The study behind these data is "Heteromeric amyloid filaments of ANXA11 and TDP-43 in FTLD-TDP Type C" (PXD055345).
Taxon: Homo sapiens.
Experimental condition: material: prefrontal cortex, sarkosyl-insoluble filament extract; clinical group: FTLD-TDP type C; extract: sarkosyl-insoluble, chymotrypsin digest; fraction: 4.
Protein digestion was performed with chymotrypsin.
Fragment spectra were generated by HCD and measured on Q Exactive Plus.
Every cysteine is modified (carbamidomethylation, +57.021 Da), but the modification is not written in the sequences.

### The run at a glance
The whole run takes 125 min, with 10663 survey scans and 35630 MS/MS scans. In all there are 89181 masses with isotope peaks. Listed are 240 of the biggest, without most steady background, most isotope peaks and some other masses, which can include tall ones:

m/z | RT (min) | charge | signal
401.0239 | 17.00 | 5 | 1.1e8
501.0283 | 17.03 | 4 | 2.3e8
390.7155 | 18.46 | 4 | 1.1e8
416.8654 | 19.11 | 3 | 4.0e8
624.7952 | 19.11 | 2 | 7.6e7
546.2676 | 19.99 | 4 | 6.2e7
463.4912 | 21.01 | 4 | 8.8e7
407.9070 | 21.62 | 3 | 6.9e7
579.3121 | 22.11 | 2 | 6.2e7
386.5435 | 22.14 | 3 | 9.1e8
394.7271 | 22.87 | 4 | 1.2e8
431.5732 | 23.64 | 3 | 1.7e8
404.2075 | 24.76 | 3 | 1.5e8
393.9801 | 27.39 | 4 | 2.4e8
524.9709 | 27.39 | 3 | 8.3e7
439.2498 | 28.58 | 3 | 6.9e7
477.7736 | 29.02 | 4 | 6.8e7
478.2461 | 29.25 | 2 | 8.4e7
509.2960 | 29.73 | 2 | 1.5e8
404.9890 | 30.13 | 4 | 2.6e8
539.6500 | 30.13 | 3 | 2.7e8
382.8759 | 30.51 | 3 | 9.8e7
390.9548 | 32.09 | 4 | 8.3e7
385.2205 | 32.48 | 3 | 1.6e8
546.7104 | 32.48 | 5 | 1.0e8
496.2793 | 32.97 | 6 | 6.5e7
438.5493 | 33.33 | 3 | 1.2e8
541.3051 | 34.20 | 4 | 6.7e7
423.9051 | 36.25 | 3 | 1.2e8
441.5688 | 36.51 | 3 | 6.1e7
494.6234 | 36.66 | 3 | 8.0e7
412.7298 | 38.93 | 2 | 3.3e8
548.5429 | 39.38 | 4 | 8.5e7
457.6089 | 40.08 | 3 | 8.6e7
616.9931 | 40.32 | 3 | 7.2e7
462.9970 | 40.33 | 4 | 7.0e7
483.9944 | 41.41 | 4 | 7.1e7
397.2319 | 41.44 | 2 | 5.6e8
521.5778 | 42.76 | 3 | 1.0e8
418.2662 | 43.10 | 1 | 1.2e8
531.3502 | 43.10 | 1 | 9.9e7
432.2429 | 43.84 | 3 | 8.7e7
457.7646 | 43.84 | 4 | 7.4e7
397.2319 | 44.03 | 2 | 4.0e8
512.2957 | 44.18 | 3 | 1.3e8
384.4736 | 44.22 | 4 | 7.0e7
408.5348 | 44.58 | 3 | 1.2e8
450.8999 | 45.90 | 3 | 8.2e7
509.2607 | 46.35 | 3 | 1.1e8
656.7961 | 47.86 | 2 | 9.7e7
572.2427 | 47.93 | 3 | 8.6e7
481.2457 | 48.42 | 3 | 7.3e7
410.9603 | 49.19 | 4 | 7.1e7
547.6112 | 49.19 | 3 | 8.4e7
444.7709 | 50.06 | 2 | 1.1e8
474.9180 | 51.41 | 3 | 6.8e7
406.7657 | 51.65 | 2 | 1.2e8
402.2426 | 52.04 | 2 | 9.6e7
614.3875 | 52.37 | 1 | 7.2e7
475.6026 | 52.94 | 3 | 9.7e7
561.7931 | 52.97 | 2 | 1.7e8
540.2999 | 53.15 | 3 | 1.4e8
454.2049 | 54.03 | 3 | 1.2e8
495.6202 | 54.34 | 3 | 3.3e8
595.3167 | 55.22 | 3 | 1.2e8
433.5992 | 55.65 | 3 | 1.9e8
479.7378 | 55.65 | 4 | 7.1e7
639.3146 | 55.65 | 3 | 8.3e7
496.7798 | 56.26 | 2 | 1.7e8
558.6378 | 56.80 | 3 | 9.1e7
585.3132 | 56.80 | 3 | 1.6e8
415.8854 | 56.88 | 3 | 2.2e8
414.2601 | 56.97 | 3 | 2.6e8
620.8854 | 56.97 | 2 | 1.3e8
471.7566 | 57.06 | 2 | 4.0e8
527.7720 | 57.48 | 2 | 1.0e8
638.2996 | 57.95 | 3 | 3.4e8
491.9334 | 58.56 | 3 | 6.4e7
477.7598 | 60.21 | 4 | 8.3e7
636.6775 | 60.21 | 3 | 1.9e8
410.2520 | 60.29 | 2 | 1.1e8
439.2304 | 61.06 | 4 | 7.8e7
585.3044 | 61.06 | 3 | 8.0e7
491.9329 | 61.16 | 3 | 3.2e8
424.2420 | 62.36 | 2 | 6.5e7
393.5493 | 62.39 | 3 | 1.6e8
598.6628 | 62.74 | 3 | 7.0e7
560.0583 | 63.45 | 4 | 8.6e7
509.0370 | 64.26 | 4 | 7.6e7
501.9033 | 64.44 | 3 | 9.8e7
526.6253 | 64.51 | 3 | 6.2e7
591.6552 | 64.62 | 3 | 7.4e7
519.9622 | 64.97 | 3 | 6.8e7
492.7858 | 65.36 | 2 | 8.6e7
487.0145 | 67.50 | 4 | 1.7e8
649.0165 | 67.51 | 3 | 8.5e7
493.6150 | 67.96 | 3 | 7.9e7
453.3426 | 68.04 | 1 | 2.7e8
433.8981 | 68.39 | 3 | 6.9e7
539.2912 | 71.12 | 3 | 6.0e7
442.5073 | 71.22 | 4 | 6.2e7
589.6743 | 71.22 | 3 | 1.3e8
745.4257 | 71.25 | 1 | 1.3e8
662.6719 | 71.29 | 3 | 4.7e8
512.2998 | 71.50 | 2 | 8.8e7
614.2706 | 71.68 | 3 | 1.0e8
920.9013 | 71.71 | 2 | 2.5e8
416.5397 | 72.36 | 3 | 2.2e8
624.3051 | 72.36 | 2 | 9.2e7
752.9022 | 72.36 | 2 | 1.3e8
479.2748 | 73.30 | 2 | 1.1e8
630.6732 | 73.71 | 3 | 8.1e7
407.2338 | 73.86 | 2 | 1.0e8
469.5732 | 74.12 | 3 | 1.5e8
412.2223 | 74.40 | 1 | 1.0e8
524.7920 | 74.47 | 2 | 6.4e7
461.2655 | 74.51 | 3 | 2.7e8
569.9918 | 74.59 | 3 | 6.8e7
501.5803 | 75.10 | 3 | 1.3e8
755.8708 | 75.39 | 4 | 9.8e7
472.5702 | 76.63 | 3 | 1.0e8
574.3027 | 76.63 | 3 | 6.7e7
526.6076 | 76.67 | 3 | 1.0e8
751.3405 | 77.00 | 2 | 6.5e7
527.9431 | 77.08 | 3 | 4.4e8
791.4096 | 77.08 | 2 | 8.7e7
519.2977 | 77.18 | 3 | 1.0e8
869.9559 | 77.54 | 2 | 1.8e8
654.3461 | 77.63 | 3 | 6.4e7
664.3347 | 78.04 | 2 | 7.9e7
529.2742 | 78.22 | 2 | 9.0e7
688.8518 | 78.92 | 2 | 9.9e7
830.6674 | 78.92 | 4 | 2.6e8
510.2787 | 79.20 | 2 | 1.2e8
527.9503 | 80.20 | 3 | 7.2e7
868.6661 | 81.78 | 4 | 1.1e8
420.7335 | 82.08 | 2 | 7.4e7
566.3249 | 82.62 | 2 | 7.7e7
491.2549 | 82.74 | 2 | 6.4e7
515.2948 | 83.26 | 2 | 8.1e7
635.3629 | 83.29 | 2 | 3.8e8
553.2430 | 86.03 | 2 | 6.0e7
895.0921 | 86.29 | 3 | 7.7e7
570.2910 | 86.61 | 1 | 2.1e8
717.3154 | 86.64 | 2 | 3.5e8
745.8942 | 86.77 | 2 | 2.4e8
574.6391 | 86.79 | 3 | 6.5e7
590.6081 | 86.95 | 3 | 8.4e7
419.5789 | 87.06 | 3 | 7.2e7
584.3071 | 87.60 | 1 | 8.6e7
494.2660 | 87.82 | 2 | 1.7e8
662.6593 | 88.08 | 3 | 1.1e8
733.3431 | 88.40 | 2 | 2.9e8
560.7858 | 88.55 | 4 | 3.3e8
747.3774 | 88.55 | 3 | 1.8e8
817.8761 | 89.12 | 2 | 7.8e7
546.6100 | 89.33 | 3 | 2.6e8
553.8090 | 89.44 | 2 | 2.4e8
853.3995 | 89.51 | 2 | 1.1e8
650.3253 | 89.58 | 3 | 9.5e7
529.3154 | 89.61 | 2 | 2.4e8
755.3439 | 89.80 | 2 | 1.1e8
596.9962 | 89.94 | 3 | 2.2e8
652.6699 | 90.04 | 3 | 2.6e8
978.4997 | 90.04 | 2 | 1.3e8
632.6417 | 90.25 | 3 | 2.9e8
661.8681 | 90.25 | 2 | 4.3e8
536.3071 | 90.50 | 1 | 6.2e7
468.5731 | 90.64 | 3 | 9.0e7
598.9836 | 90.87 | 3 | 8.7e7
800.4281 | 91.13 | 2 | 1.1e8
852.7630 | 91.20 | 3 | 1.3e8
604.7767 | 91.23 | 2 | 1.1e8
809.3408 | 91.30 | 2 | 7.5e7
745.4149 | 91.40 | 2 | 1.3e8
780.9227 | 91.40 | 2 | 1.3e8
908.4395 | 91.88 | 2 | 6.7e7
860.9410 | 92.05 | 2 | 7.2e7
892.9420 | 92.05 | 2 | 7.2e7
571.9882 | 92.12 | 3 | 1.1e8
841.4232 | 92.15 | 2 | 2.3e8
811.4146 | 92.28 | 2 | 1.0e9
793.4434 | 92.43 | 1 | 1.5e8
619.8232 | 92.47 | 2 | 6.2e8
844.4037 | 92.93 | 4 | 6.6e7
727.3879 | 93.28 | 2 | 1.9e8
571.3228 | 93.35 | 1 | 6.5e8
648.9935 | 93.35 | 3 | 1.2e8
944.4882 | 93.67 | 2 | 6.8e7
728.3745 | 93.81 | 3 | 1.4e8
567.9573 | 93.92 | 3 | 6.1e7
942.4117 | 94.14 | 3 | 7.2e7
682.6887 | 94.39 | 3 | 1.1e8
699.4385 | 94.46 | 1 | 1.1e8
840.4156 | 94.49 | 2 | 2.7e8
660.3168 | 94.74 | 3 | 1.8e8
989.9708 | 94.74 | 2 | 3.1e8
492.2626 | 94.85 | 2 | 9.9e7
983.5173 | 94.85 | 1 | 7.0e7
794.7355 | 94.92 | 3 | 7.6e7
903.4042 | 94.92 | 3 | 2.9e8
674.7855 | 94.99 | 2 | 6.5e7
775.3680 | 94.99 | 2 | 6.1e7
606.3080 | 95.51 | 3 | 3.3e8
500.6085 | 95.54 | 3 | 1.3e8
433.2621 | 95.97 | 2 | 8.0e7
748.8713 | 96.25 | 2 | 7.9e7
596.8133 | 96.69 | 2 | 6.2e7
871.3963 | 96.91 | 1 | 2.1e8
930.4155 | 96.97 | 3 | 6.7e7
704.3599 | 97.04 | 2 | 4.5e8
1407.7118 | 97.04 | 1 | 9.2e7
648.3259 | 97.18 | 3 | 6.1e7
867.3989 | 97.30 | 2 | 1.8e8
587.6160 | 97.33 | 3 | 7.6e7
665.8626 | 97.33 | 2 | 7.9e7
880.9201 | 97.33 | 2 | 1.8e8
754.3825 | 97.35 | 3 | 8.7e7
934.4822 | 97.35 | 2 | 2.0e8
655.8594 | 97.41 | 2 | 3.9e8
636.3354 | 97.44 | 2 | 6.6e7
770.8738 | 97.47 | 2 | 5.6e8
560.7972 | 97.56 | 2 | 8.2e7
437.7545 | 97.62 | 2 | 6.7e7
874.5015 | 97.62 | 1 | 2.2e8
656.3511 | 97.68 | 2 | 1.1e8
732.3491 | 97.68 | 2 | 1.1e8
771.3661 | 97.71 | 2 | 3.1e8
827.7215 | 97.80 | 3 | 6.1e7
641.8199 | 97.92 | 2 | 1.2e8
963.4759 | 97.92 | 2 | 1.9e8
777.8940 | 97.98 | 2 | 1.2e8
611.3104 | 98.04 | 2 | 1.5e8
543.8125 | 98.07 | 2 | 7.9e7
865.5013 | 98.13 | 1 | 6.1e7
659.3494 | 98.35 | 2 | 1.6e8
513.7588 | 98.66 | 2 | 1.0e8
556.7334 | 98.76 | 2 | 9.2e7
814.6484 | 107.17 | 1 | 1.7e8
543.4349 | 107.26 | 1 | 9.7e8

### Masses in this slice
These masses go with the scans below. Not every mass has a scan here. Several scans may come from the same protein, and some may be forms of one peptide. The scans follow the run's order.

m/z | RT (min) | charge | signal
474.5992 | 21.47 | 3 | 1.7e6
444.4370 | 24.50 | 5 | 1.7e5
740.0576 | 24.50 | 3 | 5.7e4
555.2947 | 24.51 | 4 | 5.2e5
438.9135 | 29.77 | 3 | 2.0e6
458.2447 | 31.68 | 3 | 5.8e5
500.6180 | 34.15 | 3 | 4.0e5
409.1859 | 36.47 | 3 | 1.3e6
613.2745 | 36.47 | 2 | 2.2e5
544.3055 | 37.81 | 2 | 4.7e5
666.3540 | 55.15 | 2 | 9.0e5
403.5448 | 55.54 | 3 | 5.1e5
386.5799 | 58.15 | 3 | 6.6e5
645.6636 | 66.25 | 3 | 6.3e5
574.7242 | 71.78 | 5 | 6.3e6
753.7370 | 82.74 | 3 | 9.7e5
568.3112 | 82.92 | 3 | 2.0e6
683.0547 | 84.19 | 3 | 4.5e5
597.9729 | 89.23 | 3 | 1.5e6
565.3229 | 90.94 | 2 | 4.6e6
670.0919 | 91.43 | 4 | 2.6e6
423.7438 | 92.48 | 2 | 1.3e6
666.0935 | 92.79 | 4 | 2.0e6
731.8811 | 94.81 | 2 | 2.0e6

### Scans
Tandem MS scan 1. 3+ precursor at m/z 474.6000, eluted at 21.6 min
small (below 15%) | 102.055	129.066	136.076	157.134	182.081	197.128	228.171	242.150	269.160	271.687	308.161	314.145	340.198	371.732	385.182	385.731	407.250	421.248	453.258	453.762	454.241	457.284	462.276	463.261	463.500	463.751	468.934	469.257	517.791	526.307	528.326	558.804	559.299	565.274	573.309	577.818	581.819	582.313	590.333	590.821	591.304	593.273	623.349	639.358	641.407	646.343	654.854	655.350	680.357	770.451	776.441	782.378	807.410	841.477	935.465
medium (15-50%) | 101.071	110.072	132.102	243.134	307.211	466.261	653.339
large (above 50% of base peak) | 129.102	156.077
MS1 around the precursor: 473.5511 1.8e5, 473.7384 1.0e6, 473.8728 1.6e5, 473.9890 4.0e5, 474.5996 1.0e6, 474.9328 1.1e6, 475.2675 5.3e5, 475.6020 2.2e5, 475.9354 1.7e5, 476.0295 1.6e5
Marked peaks:
| m/z | ion |
|---|---|
| 101.071 | Imm-Q |
| 110.072 | Imm-H |
| 132.102 | y1 |
| 228.171 | b2 |
| 242.150 | y2-H2O |
| 243.134 | y2-NH3 |
| 385.182 | int. QQQ |
| 453.762 | b8²⁺ |
| 517.791 | b9²⁺ |
| 573.309 | b10-NH3²⁺ |
| 581.819 | b10²⁺ |
Candidate: VKQTIAHQQQQL 0.99

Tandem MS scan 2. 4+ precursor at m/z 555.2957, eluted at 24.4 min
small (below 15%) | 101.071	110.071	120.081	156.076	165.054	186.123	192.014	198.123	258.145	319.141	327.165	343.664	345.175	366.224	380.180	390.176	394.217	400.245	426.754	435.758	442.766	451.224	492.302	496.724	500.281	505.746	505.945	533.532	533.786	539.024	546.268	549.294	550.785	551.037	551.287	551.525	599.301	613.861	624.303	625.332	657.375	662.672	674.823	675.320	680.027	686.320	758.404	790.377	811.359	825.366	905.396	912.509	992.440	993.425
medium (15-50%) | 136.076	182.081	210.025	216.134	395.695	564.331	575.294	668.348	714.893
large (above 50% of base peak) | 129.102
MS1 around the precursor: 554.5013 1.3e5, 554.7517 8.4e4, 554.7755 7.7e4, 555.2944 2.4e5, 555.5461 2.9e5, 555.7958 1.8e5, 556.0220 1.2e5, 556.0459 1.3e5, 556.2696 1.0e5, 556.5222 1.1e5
Marked peaks:
| m/z | ion |
|---|---|
| 101.071 | Imm-Q |
| 110.071 | Imm-H |
| 136.076 | Imm-Y |
| 182.081 | y1 |
| 186.123 | int. GK |
| 198.123 | b2-H2O |
| 216.134 | b2 |
| 258.145 | int. KE |
| 319.141 | y2 |
| 327.165 | b3-H2O |
| 343.664 | y6-NH3²⁺ |
| 345.175 | b3 |
| 390.176 | y3 |
| 394.217 | int. GKAH |
| 395.695 | y7²⁺ |
| 426.754 | b8-H2O²⁺ |
| 435.758 | b8²⁺ |
| 496.724 | y9²⁺ |
| 505.945 | b15³⁺ |
| 533.532 | y20⁴⁺ |
| 533.786 | y20⁴⁺+i |
| 546.268 | y10²⁺ |
| 550.785 | parent-H2O⁴⁺ |
| 551.037 | parent-NH3⁴⁺ |
| 551.287 | parent-NH3⁴⁺+i |
| 564.331 | b11²⁺ |
| 575.294 | y5 |
| 613.861 | b12²⁺ |
| 624.303 | y12²⁺ |
| 625.332 | y18³⁺ |
| 657.375 | b13²⁺ |
| 668.348 | y19³⁺ |
| 674.823 | y13²⁺ |
| 675.320 | y13²⁺+i |
| 686.320 | y6-NH3 |
| 714.893 | b14²⁺ |
| 758.404 | b15²⁺ |
| 790.377 | y7 |
| 905.396 | y8 |
| 992.440 | y9 |
Candidate: SKEAARKVTGVVSDSQGKAHY 0.99

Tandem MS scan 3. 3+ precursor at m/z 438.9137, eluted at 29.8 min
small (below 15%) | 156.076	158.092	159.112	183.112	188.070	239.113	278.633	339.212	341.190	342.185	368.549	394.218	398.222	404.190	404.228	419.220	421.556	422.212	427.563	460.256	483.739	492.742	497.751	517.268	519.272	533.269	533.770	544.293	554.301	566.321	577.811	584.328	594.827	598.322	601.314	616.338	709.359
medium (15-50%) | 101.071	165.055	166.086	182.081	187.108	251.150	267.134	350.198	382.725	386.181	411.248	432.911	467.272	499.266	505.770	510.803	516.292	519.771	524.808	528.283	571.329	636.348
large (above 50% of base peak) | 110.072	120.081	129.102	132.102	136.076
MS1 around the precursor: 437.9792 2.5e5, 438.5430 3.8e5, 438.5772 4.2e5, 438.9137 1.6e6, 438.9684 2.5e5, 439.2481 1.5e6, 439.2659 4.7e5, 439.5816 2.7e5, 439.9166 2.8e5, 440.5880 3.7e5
Marked peaks:
| m/z | ion |
|---|---|
| 101.071 | Imm-Q |
| 110.072 | Imm-H |
| 120.081 | Imm-F |
| 158.092 | a2 |
| 166.086 | y1 |
| 267.134 | y2 |
| 341.190 | b6-H2O²⁺ |
| 342.185 | b3 |
| 350.198 | b6²⁺ |
| 386.181 | y3-H2O |
| 404.190 | y3 |
| 432.911 | parent-H2O³⁺ |
| 499.266 | y4-H2O |
| 516.292 | b9-NH3²⁺ |
| 517.268 | y4 |
| 524.808 | b9²⁺ |
| 554.301 | b5-NH3 |
| 566.321 | b10-H2O²⁺ |
| 571.329 | b5 |
| 616.338 | y5 |
Candidate: NARTKQVLHTF 0.99

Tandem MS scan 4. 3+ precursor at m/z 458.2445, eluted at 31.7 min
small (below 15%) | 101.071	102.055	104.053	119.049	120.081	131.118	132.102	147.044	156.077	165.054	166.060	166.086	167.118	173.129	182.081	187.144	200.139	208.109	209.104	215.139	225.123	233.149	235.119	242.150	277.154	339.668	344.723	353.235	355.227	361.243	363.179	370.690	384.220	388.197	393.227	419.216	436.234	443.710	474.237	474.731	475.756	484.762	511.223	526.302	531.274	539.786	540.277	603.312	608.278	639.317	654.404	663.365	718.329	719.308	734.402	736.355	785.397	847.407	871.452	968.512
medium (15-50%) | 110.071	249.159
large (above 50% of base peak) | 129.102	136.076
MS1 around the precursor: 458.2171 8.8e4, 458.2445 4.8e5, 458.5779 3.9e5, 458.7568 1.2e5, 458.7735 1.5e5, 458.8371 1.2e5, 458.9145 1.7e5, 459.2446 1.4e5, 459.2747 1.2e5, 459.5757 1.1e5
Marked peaks:
| m/z | ion |
|---|---|
| 101.071 | Imm-Q |
| 110.071 | Imm-H |
| 132.102 | y1 |
| 136.076 | Imm-Y |
| 200.139 | int. AK |
| 209.104 | int. HA |
| 215.139 | y2-H2O |
| 233.149 | y2 |
| 235.119 | int. PH |
| 242.150 | int. LQ |
| 249.159 | a2 |
| 277.154 | b2 |
| 361.243 | y3 |
| 363.179 | int. QPH |
| 436.234 | y9²⁺ |
| 475.756 | y10-H2O²⁺ |
| 484.762 | y10²⁺ |
| 539.786 | y11-H2O²⁺ |
| 540.277 | y11-NH3²⁺ |
| 639.317 | b5 |
| 663.365 | y7 |
| 734.402 | y8 |
| 871.452 | y9 |
| 968.512 | y10 |
Candidate: YLQPHASSGAKTL 0.99

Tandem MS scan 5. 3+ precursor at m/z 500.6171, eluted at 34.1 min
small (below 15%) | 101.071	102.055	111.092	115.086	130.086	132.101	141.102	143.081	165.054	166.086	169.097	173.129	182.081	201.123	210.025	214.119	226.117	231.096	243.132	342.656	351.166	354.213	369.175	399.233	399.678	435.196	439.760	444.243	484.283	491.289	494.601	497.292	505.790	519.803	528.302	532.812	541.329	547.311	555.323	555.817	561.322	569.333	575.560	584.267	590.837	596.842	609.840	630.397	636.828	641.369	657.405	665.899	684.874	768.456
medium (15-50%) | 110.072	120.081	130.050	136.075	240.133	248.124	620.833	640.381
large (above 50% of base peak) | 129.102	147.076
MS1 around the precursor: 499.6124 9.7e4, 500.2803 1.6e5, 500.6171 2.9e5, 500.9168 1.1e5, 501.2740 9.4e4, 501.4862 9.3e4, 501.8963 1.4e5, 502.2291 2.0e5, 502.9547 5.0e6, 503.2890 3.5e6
Marked peaks: nothing assigned
Candidate: unassigned

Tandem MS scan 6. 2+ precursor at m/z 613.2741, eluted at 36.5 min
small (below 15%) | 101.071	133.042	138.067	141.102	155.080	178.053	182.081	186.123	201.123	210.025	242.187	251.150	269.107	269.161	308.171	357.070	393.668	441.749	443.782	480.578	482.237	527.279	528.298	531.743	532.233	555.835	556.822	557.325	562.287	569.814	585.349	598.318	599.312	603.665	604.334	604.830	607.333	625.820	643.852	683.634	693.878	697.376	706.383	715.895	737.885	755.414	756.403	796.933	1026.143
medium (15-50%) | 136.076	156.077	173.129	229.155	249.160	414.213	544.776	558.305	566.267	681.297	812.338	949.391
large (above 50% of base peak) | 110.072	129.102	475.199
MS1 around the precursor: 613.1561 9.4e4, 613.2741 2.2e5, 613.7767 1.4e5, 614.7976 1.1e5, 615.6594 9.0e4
Marked peaks:
| m/z | ion |
|---|---|
| 110.072 | Imm-H |
| 136.076 | Imm-Y |
| 182.081 | y1 |
| 249.160 | a2 |
| 251.150 | int. LH |
| 269.107 | int. HM |
| 414.213 | b3 |
| 475.199 | y8²⁺ |
| 531.743 | y9²⁺ |
| 566.267 | y5 |
| 681.297 | y6 |
| 812.338 | y7 |
| 949.391 | y8 |
Candidate: YLHMDGRGNY 0.98

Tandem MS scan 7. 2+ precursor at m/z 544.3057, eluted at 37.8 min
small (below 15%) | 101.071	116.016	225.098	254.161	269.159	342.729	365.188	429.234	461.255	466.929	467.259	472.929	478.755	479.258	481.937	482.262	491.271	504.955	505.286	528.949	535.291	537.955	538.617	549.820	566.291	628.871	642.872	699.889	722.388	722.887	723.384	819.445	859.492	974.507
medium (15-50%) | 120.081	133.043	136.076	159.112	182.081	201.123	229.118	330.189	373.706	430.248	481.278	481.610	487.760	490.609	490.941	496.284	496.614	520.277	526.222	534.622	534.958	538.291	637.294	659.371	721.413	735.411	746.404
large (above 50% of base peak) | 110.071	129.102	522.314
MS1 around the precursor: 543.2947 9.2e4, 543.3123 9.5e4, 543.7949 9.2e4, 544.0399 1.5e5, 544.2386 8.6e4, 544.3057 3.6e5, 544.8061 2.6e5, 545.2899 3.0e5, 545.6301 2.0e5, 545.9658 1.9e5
Marked peaks:
| m/z | ion |
|---|---|
| 110.071 | Imm-H |
| 201.123 | a2 |
| 229.118 | b2 |
| 269.159 | y2 |
| 330.189 | y5²⁺ |
| 373.706 | y6²⁺ |
| 429.234 | b4 |
| 430.248 | y7²⁺ |
| 478.755 | b8²⁺ |
| 479.258 | b8²⁺+i |
| 487.760 | y8²⁺ |
| 505.286 | y4-NH3 |
| 522.314 | y4 |
| 566.291 | b5 |
| 659.371 | y5 |
| 746.404 | y6 |
| 819.445 | b7 |
| 859.492 | y7 |
| 974.507 | y8 |
Candidate: LDLSHPRHL 0.99

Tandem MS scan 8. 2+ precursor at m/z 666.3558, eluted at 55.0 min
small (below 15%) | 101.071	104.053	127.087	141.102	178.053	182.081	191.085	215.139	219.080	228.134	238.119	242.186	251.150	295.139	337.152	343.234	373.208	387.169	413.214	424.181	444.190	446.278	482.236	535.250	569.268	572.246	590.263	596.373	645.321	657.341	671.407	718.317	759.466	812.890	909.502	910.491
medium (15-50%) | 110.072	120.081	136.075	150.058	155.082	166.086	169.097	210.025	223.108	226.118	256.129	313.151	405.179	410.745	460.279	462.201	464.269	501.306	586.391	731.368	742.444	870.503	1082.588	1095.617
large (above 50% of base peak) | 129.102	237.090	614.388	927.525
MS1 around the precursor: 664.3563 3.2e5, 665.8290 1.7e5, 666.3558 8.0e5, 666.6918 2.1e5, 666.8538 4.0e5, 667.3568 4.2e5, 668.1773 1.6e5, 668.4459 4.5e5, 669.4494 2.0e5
Marked peaks:
| m/z | ion |
|---|---|
| 101.071 | Imm-Q |
| 104.053 | Imm-M |
| 127.087 | int. GP-CO |
| 141.102 | int. PA-CO |
| 150.058 | y1 |
| 155.082 | int. GP |
| 169.097 | int. PA |
| 215.139 | int. LT |
| 219.080 | y2-H2O |
| 226.118 | int. GPA |
| 237.090 | y2 |
| 238.119 | int. PAS-H2O |
| 242.186 | b2 |
| 256.129 | int. PAS |
| 313.151 | int. GPAS |
| 343.234 | b3 |
| 373.208 | int. LTSA |
| 387.169 | y4-H2O |
| 405.179 | y4 |
| 444.190 | y5-H2O |
| 462.201 | y5 |
| 464.269 | b10²⁺ |
| 501.306 | b5 |
| 572.246 | y6-H2O |
| 586.391 | a6 |
| 590.263 | y6 |
| 596.373 | b6-H2O |
| 614.388 | b6 |
| 657.341 | parent-H2O²⁺ |
| 671.407 | b7 |
| 718.317 | y8 |
| 742.444 | b8 |
| 870.503 | b9 |
| 910.491 | b10-NH3 |
| 927.525 | b10 |
| 1095.617 | b12 |
Candidate: KLTSAIGAQGPASM 0.99

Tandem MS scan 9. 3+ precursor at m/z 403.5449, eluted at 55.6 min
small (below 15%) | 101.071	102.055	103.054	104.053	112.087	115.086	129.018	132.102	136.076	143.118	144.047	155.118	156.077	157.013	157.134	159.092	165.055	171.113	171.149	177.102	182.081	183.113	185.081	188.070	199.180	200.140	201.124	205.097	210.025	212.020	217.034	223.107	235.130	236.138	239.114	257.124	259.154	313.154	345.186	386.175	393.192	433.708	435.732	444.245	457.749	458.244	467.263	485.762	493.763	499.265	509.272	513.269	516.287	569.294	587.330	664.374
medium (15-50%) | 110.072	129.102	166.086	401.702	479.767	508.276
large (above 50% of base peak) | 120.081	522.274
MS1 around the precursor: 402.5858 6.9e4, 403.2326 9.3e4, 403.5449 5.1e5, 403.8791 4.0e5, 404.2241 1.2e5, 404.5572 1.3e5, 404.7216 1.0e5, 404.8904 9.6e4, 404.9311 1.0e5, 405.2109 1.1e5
Marked peaks:
| m/z | ion |
|---|---|
| 101.071 | a2 |
| 102.055 | Imm-E |
| 104.053 | Imm-M |
| 112.087 | Imm-R-NH3 |
| 120.081 | Imm-F |
| 166.086 | y1 |
| 205.097 | y2-H2O |
| 223.107 | y2 |
| 393.192 | b7-NH3²⁺ |
| 401.702 | b7²⁺ |
| 458.244 | b8²⁺ |
| 493.763 | b9²⁺ |
| 513.269 | b10-H2O²⁺ |
| 522.274 | b10²⁺ |
| 569.294 | y10²⁺ |
| 664.374 | y6 |
Candidate: AGREMTRLAGF 0.99

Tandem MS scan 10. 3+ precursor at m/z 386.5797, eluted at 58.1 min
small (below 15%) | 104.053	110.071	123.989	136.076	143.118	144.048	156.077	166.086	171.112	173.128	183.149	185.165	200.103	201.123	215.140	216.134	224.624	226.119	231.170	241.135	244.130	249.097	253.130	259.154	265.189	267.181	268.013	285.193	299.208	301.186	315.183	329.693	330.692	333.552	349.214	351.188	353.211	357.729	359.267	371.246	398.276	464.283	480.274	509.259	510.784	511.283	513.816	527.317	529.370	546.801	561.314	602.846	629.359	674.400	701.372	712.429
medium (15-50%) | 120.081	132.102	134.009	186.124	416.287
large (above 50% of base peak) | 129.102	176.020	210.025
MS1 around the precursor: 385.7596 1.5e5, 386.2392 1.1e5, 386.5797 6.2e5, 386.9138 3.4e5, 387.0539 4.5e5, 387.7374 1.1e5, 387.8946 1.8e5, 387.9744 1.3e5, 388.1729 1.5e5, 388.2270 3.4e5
Marked peaks:
| m/z | ion |
|---|---|
| 129.102 | b2²⁺ |
| 132.102 | y1 |
| 231.170 | y2 |
| 265.189 | y5²⁺ |
| 285.193 | int. GKV |
| 299.208 | int. KIG |
| 315.183 | b5²⁺ |
| 359.267 | y3 |
| 398.276 | y4-H2O |
| 416.287 | y4 |
| 464.283 | b8²⁺ |
| 513.816 | b9²⁺ |
| 529.370 | y5 |
| 629.359 | b5 |
Candidate: KKEDKIGKVL 0.45; or SKDKGLLGKVL 0.45

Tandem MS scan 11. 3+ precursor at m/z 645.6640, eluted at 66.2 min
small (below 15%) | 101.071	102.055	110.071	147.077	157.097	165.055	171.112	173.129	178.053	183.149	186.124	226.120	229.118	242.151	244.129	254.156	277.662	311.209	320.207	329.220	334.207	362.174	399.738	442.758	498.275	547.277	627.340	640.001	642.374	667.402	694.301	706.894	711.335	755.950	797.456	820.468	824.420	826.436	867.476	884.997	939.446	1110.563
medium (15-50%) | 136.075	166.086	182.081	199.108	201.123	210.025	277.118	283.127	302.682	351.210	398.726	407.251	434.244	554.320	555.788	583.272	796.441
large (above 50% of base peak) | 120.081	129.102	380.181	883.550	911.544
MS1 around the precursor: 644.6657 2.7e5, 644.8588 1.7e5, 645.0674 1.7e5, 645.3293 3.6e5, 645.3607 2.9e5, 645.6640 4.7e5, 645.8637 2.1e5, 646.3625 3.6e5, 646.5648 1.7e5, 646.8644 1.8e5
Marked peaks:
| m/z | ion |
|---|---|
| 101.071 | Imm-Q |
| 102.055 | Imm-E |
| 110.071 | Imm-H |
| 120.081 | Imm-F |
| 136.075 | Imm-Y |
| 182.081 | y1 |
| 277.662 | b4²⁺ |
| 283.127 | y2 |
| 334.207 | b5²⁺ |
| 398.726 | b6²⁺ |
| 407.251 | b3 |
| 434.244 | b7²⁺ |
| 498.275 | b8²⁺ |
| 547.277 | b9-NH3²⁺ |
| 554.320 | b4 |
| 555.788 | b9²⁺ |
| 583.272 | y5 |
| 667.402 | b5 |
| 694.301 | y6-NH3 |
| 711.335 | y6 |
| 796.441 | b6 |
| 824.420 | y7 |
| 826.436 | b14²⁺ |
| 867.476 | b7 |
| 939.446 | y8 |
| 1110.563 | b9 |
Candidate: RIHFIEAQDLQGKDTY at M+1 0.99

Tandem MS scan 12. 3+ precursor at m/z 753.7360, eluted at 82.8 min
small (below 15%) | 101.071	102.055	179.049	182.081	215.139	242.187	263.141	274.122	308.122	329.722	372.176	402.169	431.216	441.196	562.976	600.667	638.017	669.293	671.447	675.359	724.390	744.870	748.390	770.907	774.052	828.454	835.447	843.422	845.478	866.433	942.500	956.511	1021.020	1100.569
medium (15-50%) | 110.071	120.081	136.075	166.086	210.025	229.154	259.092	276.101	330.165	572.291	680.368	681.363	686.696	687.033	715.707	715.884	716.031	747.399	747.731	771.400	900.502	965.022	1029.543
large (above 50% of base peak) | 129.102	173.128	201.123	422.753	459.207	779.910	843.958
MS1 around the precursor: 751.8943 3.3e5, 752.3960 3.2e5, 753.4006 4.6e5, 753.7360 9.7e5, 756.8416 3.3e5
Marked peaks:
| m/z | ion |
|---|---|
| 101.071 | Imm-Q |
| 102.055 | Imm-E |
| 173.128 | a2 |
| 201.123 | b2 |
| 215.139 | y2-H2O |
| 242.187 | int. IK |
| 259.092 | int. EE |
| 329.722 | y5²⁺ |
| 330.165 | b3 |
| 372.176 | int. LEE |
| 422.753 | y7²⁺ |
| 431.216 | a4 |
| 441.196 | b4-H2O |
| 459.207 | b4 |
| 572.291 | b5 |
| 680.368 | y12²⁺ |
| 686.696 | y18³⁺ |
| 687.033 | y18³⁺+i |
| 715.884 | y13²⁺ |
| 724.390 | y19³⁺ |
| 747.399 | parent-H2O³⁺ |
| 747.731 | parent-NH3³⁺ |
| 770.907 | y14-H2O²⁺ |
| 771.400 | y14-NH3²⁺ |
| 779.910 | y14²⁺ |
| 835.447 | y15-NH3²⁺ |
| 843.958 | y15²⁺ |
| 900.502 | y16²⁺ |
| 942.500 | y8-NH3 |
| 956.511 | y17-NH3²⁺ |
| 965.022 | y17²⁺ |
| 1021.020 | y18-NH3²⁺ |
| 1029.543 | y18²⁺ |
Candidate: SLEEIKQATGIEDGELRRTL at M+1 0.90

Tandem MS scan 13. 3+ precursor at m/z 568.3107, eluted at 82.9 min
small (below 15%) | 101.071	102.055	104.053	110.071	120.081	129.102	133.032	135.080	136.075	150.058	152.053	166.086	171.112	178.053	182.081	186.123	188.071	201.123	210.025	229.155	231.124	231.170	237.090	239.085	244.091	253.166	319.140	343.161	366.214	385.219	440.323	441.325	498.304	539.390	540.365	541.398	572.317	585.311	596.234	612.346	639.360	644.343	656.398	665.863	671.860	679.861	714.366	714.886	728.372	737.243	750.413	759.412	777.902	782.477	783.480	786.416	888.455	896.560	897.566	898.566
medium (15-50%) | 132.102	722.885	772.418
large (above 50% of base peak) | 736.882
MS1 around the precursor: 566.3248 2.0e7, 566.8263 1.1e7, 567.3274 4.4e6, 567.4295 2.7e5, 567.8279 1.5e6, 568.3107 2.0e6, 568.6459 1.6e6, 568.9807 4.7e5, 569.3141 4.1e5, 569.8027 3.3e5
Marked peaks:
| m/z | ion |
|---|---|
| 102.055 | Imm-E |
| 120.081 | Imm-F |
| 132.102 | y1 |
| 231.170 | y2 |
| 253.166 | b2-NH3 |
| 343.161 | int. DLN |
| 385.219 | b3 |
| 498.304 | b4 |
| 572.317 | b9²⁺ |
| 612.346 | b5 |
| 644.343 | b11²⁺ |
| 679.861 | b12²⁺ |
| 728.372 | b13-NH3²⁺ |
| 736.882 | b13²⁺ |
| 759.412 | b6 |
| 777.902 | b14-NH3²⁺ |
| 786.416 | b14²⁺ |
| 888.455 | b7 |
Candidate: IRDLNFEVRSGANVL 0.99

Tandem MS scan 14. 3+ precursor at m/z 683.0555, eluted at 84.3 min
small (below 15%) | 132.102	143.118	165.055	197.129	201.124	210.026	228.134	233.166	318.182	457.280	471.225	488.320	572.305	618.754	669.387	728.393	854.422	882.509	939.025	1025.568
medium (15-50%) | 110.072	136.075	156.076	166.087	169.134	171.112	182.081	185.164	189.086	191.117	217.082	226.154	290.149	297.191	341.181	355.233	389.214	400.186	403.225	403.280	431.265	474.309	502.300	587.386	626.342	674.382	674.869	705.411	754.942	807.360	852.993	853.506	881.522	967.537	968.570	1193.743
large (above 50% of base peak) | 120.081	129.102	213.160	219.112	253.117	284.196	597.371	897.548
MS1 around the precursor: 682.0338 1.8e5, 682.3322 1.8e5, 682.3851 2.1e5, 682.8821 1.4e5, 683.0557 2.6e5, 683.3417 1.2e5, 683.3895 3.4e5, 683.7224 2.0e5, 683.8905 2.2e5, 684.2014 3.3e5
Marked peaks:
| m/z | ion |
|---|---|
| 132.102 | y1 |
| 143.118 | a2 |
| 171.112 | b2 |
| 297.191 | int. PKA |
| 341.181 | int. DPK |
| 488.320 | y4 |
| 587.386 | y5 |
| 597.371 | y11²⁺ |
| 705.411 | y13²⁺ |
| 754.942 | y14²⁺ |
| 852.993 | y16²⁺ |
| 854.422 | b9 |
| 881.522 | y17²⁺ |
| 897.548 | y8 |
| 939.025 | y18²⁺ |
| 967.537 | y19²⁺ |
| 1193.743 | y11 |
Candidate: LGDGPVVTDPKAPNVVVTRL 0.99

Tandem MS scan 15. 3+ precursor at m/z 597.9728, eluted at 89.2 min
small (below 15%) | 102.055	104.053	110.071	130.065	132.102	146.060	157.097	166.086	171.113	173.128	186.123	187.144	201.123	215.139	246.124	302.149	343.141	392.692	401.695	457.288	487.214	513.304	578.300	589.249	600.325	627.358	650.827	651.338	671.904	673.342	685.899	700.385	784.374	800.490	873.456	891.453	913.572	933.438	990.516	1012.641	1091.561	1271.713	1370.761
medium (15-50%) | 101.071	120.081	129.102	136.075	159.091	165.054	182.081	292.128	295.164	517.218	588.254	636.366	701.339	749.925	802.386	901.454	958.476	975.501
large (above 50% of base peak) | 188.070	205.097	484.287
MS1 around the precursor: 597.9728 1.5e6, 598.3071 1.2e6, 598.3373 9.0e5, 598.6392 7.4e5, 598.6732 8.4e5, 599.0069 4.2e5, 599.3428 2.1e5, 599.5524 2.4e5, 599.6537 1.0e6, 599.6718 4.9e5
Marked peaks:
| m/z | ion |
|---|---|
| 102.055 | Imm-E |
| 159.091 | Imm-W |
| 205.097 | y1 |
| 292.128 | y2 |
| 392.692 | b7-H2O²⁺ |
| 401.695 | b7²⁺ |
| 517.218 | b4 |
| 588.254 | b5 |
| 673.342 | a6 |
| 701.339 | b6 |
| 784.374 | b7-H2O |
| 802.386 | b7 |
| 873.456 | a8 |
| 891.453 | y8 |
| 901.454 | b8 |
| 958.476 | b9 |
| 990.516 | y9 |
| 1091.561 | y10 |
Candidate: RACEAITVGKVDLSSW 0.99

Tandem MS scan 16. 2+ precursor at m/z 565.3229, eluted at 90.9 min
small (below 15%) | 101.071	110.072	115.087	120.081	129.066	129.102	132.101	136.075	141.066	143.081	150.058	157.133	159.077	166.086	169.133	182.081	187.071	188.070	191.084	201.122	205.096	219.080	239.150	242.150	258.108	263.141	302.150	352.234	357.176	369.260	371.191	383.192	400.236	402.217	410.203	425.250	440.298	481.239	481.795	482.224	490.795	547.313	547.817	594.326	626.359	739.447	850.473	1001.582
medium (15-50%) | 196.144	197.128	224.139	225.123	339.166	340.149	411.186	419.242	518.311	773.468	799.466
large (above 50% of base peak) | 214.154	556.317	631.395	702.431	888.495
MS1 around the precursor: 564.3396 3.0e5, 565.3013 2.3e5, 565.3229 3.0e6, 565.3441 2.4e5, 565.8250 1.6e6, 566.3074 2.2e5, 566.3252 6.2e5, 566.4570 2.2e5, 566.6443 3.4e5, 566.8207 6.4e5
Marked peaks:
| m/z | ion |
|---|---|
| 101.071 | a1 |
| 115.087 | int. AA-CO |
| 143.081 | int. AA |
| 150.058 | y1 |
| 159.077 | int. DA-CO |
| 187.071 | int. DA |
| 214.154 | a2 |
| 224.139 | b2-H2O |
| 225.123 | b2-NH3 |
| 242.150 | b2 |
| 258.108 | int. DAA |
| 263.141 | y2 |
| 339.166 | b3-H2O |
| 340.149 | b3-NH3 |
| 357.176 | b3 |
| 369.260 | int. IVR |
| 371.191 | int. IDAA |
| 402.217 | y3-NH3 |
| 410.203 | b4-H2O |
| 411.186 | b4-NH3 |
| 419.242 | y3 |
| 425.250 | b8-H2O²⁺ |
| 440.298 | int. AIVR |
| 481.239 | b5-H2O |
| 481.795 | b9-H2O²⁺ |
| 482.224 | b5-NH3 |
| 490.795 | b9²⁺ |
| 518.311 | y4 |
| 556.317 | parent-H2O²⁺ |
| 594.326 | b6-H2O |
| 631.395 | y5 |
| 702.431 | y6 |
| 773.468 | y7 |
| 850.473 | b8-NH3 |
| 888.495 | y8 |
| 1001.582 | y9 |
Candidate: QIDAAIVRIM 0.99

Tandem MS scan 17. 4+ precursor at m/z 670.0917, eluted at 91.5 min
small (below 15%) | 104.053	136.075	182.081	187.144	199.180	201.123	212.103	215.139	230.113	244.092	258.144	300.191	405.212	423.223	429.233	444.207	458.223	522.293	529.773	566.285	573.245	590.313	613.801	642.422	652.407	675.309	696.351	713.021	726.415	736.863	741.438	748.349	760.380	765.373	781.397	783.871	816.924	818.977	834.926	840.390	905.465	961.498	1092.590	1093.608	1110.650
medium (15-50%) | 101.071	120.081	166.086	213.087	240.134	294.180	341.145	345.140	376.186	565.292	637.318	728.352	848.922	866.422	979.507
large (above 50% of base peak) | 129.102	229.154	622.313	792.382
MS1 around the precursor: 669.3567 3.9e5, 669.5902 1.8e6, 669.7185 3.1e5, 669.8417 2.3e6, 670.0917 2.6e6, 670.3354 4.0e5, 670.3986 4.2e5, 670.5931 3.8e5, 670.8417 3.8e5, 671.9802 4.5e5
Marked peaks:
| m/z | ion |
|---|---|
| 101.071 | Imm-Q |
| 104.053 | Imm-M |
| 120.081 | Imm-F |
| 166.086 | y1 |
| 187.144 | int. LT-CO |
| 212.103 | int. NP |
| 213.087 | int. PD |
| 215.139 | int. LT |
| 230.113 | int. TQ |
| 240.134 | int. EK-H2O |
| 244.092 | int. DQ |
| 258.144 | int. EK |
| 294.180 | y2 |
| 341.145 | int. PDQ |
| 345.140 | int. TQD |
| 405.212 | y3-H2O |
| 423.223 | y3 |
| 444.207 | int. TQDV |
| 458.223 | int. LTQD |
| 522.293 | y4 |
| 529.773 | b9²⁺ |
| 565.292 | b10²⁺ |
| 566.285 | b15³⁺ |
| 613.801 | b11-NH3²⁺ |
| 622.313 | b11²⁺ |
| 637.318 | y5 |
| 675.309 | b6 |
| 728.352 | b13²⁺ |
| 748.349 | y6-NH3 |
| 765.373 | y6 |
| 783.871 | b14-NH3²⁺ |
| 792.382 | b14²⁺ |
| 848.922 | b15²⁺ |
| 866.422 | y7 |
| 905.465 | b16²⁺ |
| 961.498 | y8-H2O |
| 979.507 | y8 |
| 1092.590 | y9 |
Candidate: KM[Oxidation]GNLDNRIANPDQLLTQDVEKF at M+2 0.99

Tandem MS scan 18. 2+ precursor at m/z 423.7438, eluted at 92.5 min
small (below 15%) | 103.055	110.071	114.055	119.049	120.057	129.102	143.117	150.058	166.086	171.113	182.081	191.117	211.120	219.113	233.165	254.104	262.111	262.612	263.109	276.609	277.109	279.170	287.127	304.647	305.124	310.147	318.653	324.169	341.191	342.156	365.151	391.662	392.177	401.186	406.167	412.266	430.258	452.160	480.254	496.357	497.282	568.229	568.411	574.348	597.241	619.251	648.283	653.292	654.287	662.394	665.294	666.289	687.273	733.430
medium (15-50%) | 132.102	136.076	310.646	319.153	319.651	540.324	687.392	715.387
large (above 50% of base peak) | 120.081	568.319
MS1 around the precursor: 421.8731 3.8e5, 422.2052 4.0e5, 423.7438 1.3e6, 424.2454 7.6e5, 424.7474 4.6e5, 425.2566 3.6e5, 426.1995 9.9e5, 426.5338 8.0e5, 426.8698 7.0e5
Marked peaks:
| m/z | ion |
|---|---|
| 114.055 | b1 |
| 120.081 | Imm-F |
| 132.102 | y1 |
| 191.117 | int. AF-CO |
| 219.113 | int. AF |
| 279.170 | y2 |
| 324.169 | b3-NH3 |
| 341.191 | b3 |
| 480.254 | b5-NH3 |
| 497.282 | b5 |
| 540.324 | a6 |
| 568.319 | b6 |
| 662.394 | y6 |
| 687.392 | a7 |
| 715.387 | b7 |
| 733.430 | y7 |
Candidate: [Acetyl]-AARVGAFL 0.95

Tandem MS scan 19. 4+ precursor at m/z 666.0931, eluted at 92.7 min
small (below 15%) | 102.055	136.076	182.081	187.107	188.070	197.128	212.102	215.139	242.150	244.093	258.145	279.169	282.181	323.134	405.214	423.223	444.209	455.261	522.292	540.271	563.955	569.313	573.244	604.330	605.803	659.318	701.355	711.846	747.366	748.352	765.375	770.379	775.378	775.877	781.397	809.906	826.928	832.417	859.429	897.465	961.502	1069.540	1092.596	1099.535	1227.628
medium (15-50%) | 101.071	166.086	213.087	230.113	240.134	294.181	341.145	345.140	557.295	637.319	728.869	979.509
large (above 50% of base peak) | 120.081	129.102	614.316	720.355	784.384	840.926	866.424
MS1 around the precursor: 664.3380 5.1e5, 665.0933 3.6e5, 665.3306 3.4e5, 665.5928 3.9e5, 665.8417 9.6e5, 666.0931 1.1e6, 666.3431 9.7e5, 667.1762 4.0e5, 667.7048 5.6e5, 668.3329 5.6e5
Marked peaks:
| m/z | ion |
|---|---|
| 101.071 | Imm-Q |
| 102.055 | Imm-E |
| 120.081 | Imm-F |
| 166.086 | y1 |
| 197.128 | int. LT-H2O |
| 212.102 | int. NP |
| 213.087 | int. PD |
| 215.139 | int. LT |
| 230.113 | int. TQ |
| 240.134 | int. EK-H2O |
| 242.150 | int. QL |
| 244.093 | int. DQ |
| 258.145 | int. EK |
| 294.181 | y2 |
| 341.145 | int. PDQ |
| 345.140 | int. TQD |
| 405.214 | y3-H2O |
| 423.223 | y3 |
| 444.209 | int. TQDV |
| 522.292 | y4 |
| 557.295 | b10²⁺ |
| 605.803 | b11-NH3²⁺ |
| 614.316 | b11²⁺ |
| 637.319 | y5 |
| 659.318 | b6 |
| 711.846 | b13-NH3²⁺ |
| 720.355 | b13²⁺ |
| 747.366 | y6-H2O |
| 748.352 | y6-NH3 |
| 765.375 | y6 |
| 775.378 | b14-H2O²⁺ |
| 775.877 | b14-NH3²⁺ |
| 784.384 | b14²⁺ |
| 832.417 | b15-NH3²⁺ |
| 840.926 | b15²⁺ |
| 866.424 | y7 |
| 897.465 | b16²⁺ |
| 961.502 | y8-H2O |
| 979.509 | y8 |
| 1069.540 | b19²⁺ |
| 1092.596 | y9 |
| 1227.628 | b11 |
Candidate: KMGNLDNRIANPDQLLTQDVEKF at M+2 0.99

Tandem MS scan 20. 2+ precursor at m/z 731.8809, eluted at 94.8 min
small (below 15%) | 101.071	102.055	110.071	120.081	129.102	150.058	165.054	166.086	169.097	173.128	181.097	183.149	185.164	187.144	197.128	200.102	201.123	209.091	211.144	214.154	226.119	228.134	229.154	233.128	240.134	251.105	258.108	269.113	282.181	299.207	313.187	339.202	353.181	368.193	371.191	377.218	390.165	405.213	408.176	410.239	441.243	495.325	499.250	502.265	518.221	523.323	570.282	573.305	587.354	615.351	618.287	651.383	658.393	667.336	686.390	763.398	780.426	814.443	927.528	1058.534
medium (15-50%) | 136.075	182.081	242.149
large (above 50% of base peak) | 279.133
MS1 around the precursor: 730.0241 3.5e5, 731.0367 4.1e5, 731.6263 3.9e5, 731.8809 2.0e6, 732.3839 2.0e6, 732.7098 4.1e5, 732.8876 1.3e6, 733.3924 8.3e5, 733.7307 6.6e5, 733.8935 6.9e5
Marked peaks:
| m/z | ion |
|---|---|
| 101.071 | a2 |
| 102.055 | Imm-E |
| 136.075 | Imm-Y |
| 182.081 | y1 |
| 183.149 | int. PI-CO |
| 200.102 | int. AQ |
| 211.144 | int. PI |
| 214.154 | a3 |
| 242.149 | b3 |
| 258.108 | int. QE |
| 279.133 | y2 |
| 282.181 | int. PIA |
| 313.187 | int. IAQ |
| 353.181 | int. IQE-H2O |
| 371.191 | int. IQE |
| 377.218 | a4 |
| 390.165 | y3-H2O |
| 405.213 | b4 |
| 408.176 | y3 |
| 410.239 | int. PIAQ |
| 441.243 | int. AQIQ |
| 499.250 | int. QIQE |
| 502.265 | b5 |
| 518.221 | y4-H2O |
| 523.323 | int. PIAQI |
| 587.354 | a6 |
| 615.351 | b6 |
| 651.383 | int. PIAQIQ |
| 658.393 | a7 |
| 686.390 | b7 |
| 814.443 | b8 |
| 927.528 | b9 |
Candidate: AGIYPIAQIQEPY 0.99

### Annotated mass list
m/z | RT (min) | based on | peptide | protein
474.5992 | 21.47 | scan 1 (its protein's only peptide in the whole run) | VKQTIAHQQQQL | PUF60 (rests on one peptide)
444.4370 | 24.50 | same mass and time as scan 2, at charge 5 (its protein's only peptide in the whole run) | SKEAARKVTGVVSDSQGKAHY | OSBP2 (rests on one peptide)
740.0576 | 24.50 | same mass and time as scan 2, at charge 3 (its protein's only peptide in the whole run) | SKEAARKVTGVVSDSQGKAHY | OSBP2 (rests on one peptide)
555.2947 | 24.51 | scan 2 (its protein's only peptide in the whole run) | SKEAARKVTGVVSDSQGKAHY | OSBP2 (rests on one peptide)
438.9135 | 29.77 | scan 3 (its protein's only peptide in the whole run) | NARTKQVLHTF | FSD1 (rests on one peptide)
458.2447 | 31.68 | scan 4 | YLQPHASSGAKTL | WDR48
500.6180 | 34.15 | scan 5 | no label | -
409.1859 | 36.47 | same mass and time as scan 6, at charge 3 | YLHMDGRGNY | ABCD3
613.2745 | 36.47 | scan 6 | YLHMDGRGNY | ABCD3
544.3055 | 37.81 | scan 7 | LDLSHPRHL | ABCD3
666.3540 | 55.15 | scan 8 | KLTSAIGAQGPASM | ABCD3
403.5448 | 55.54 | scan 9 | AGREMTRLAGF | ABCD3
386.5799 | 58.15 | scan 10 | KKEDKIGKVL (only a guess) | -
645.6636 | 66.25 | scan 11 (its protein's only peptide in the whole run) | RIHFIEAQDLQGKDTY at M+1 | ESYT2 (rests on one peptide)
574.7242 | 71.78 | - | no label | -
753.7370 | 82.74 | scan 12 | SLEEIKQATGIEDGELRRTL at M+1 | CUL4B
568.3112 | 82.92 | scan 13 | IRDLNFEVRSGANVL | ABCD3
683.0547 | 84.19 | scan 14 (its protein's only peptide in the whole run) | LGDGPVVTDPKAPNVVVTRL | ARHGDIB (rests on one peptide)
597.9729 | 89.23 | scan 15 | RACEAITVGKVDLSSW | GNL1
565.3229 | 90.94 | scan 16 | QIDAAIVRIM | CUL4B (or a close relative)
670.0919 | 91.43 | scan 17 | KM[Oxidation]GNLDNRIANPDQLLTQDVEKF at M+2 | ABCD3
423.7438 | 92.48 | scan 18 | [Acetyl]-AARVGAFL | NDUFA3
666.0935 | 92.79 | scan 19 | KMGNLDNRIANPDQLLTQDVEKF at M+2 | ABCD3
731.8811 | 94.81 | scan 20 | AGIYPIAQIQEPY | GNL1

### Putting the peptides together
- Scans 6, 7, 8, 9, 13, 17 and 19: 6 peptides of ATP-binding cassette sub-family D member 3 (ABCD3, P28288). These scans cover residues 174-196, 220-233, 338-346, 377-387, 456-470 and 636-645 of its 659 residues.
- Scans 12 and 16: 2 peptides of Cullin-4B (CUL4B, Q13620). These scans cover residues 763-782 and 849-858 of its 913 residues. 1 of the peptides could also come from a close relative.
- Scans 15 and 20: 2 peptides of Guanine nucleotide-binding protein-like 1 (GNL1, P36915). These scans cover residues 292-307 and 429-441 of its 607 residues.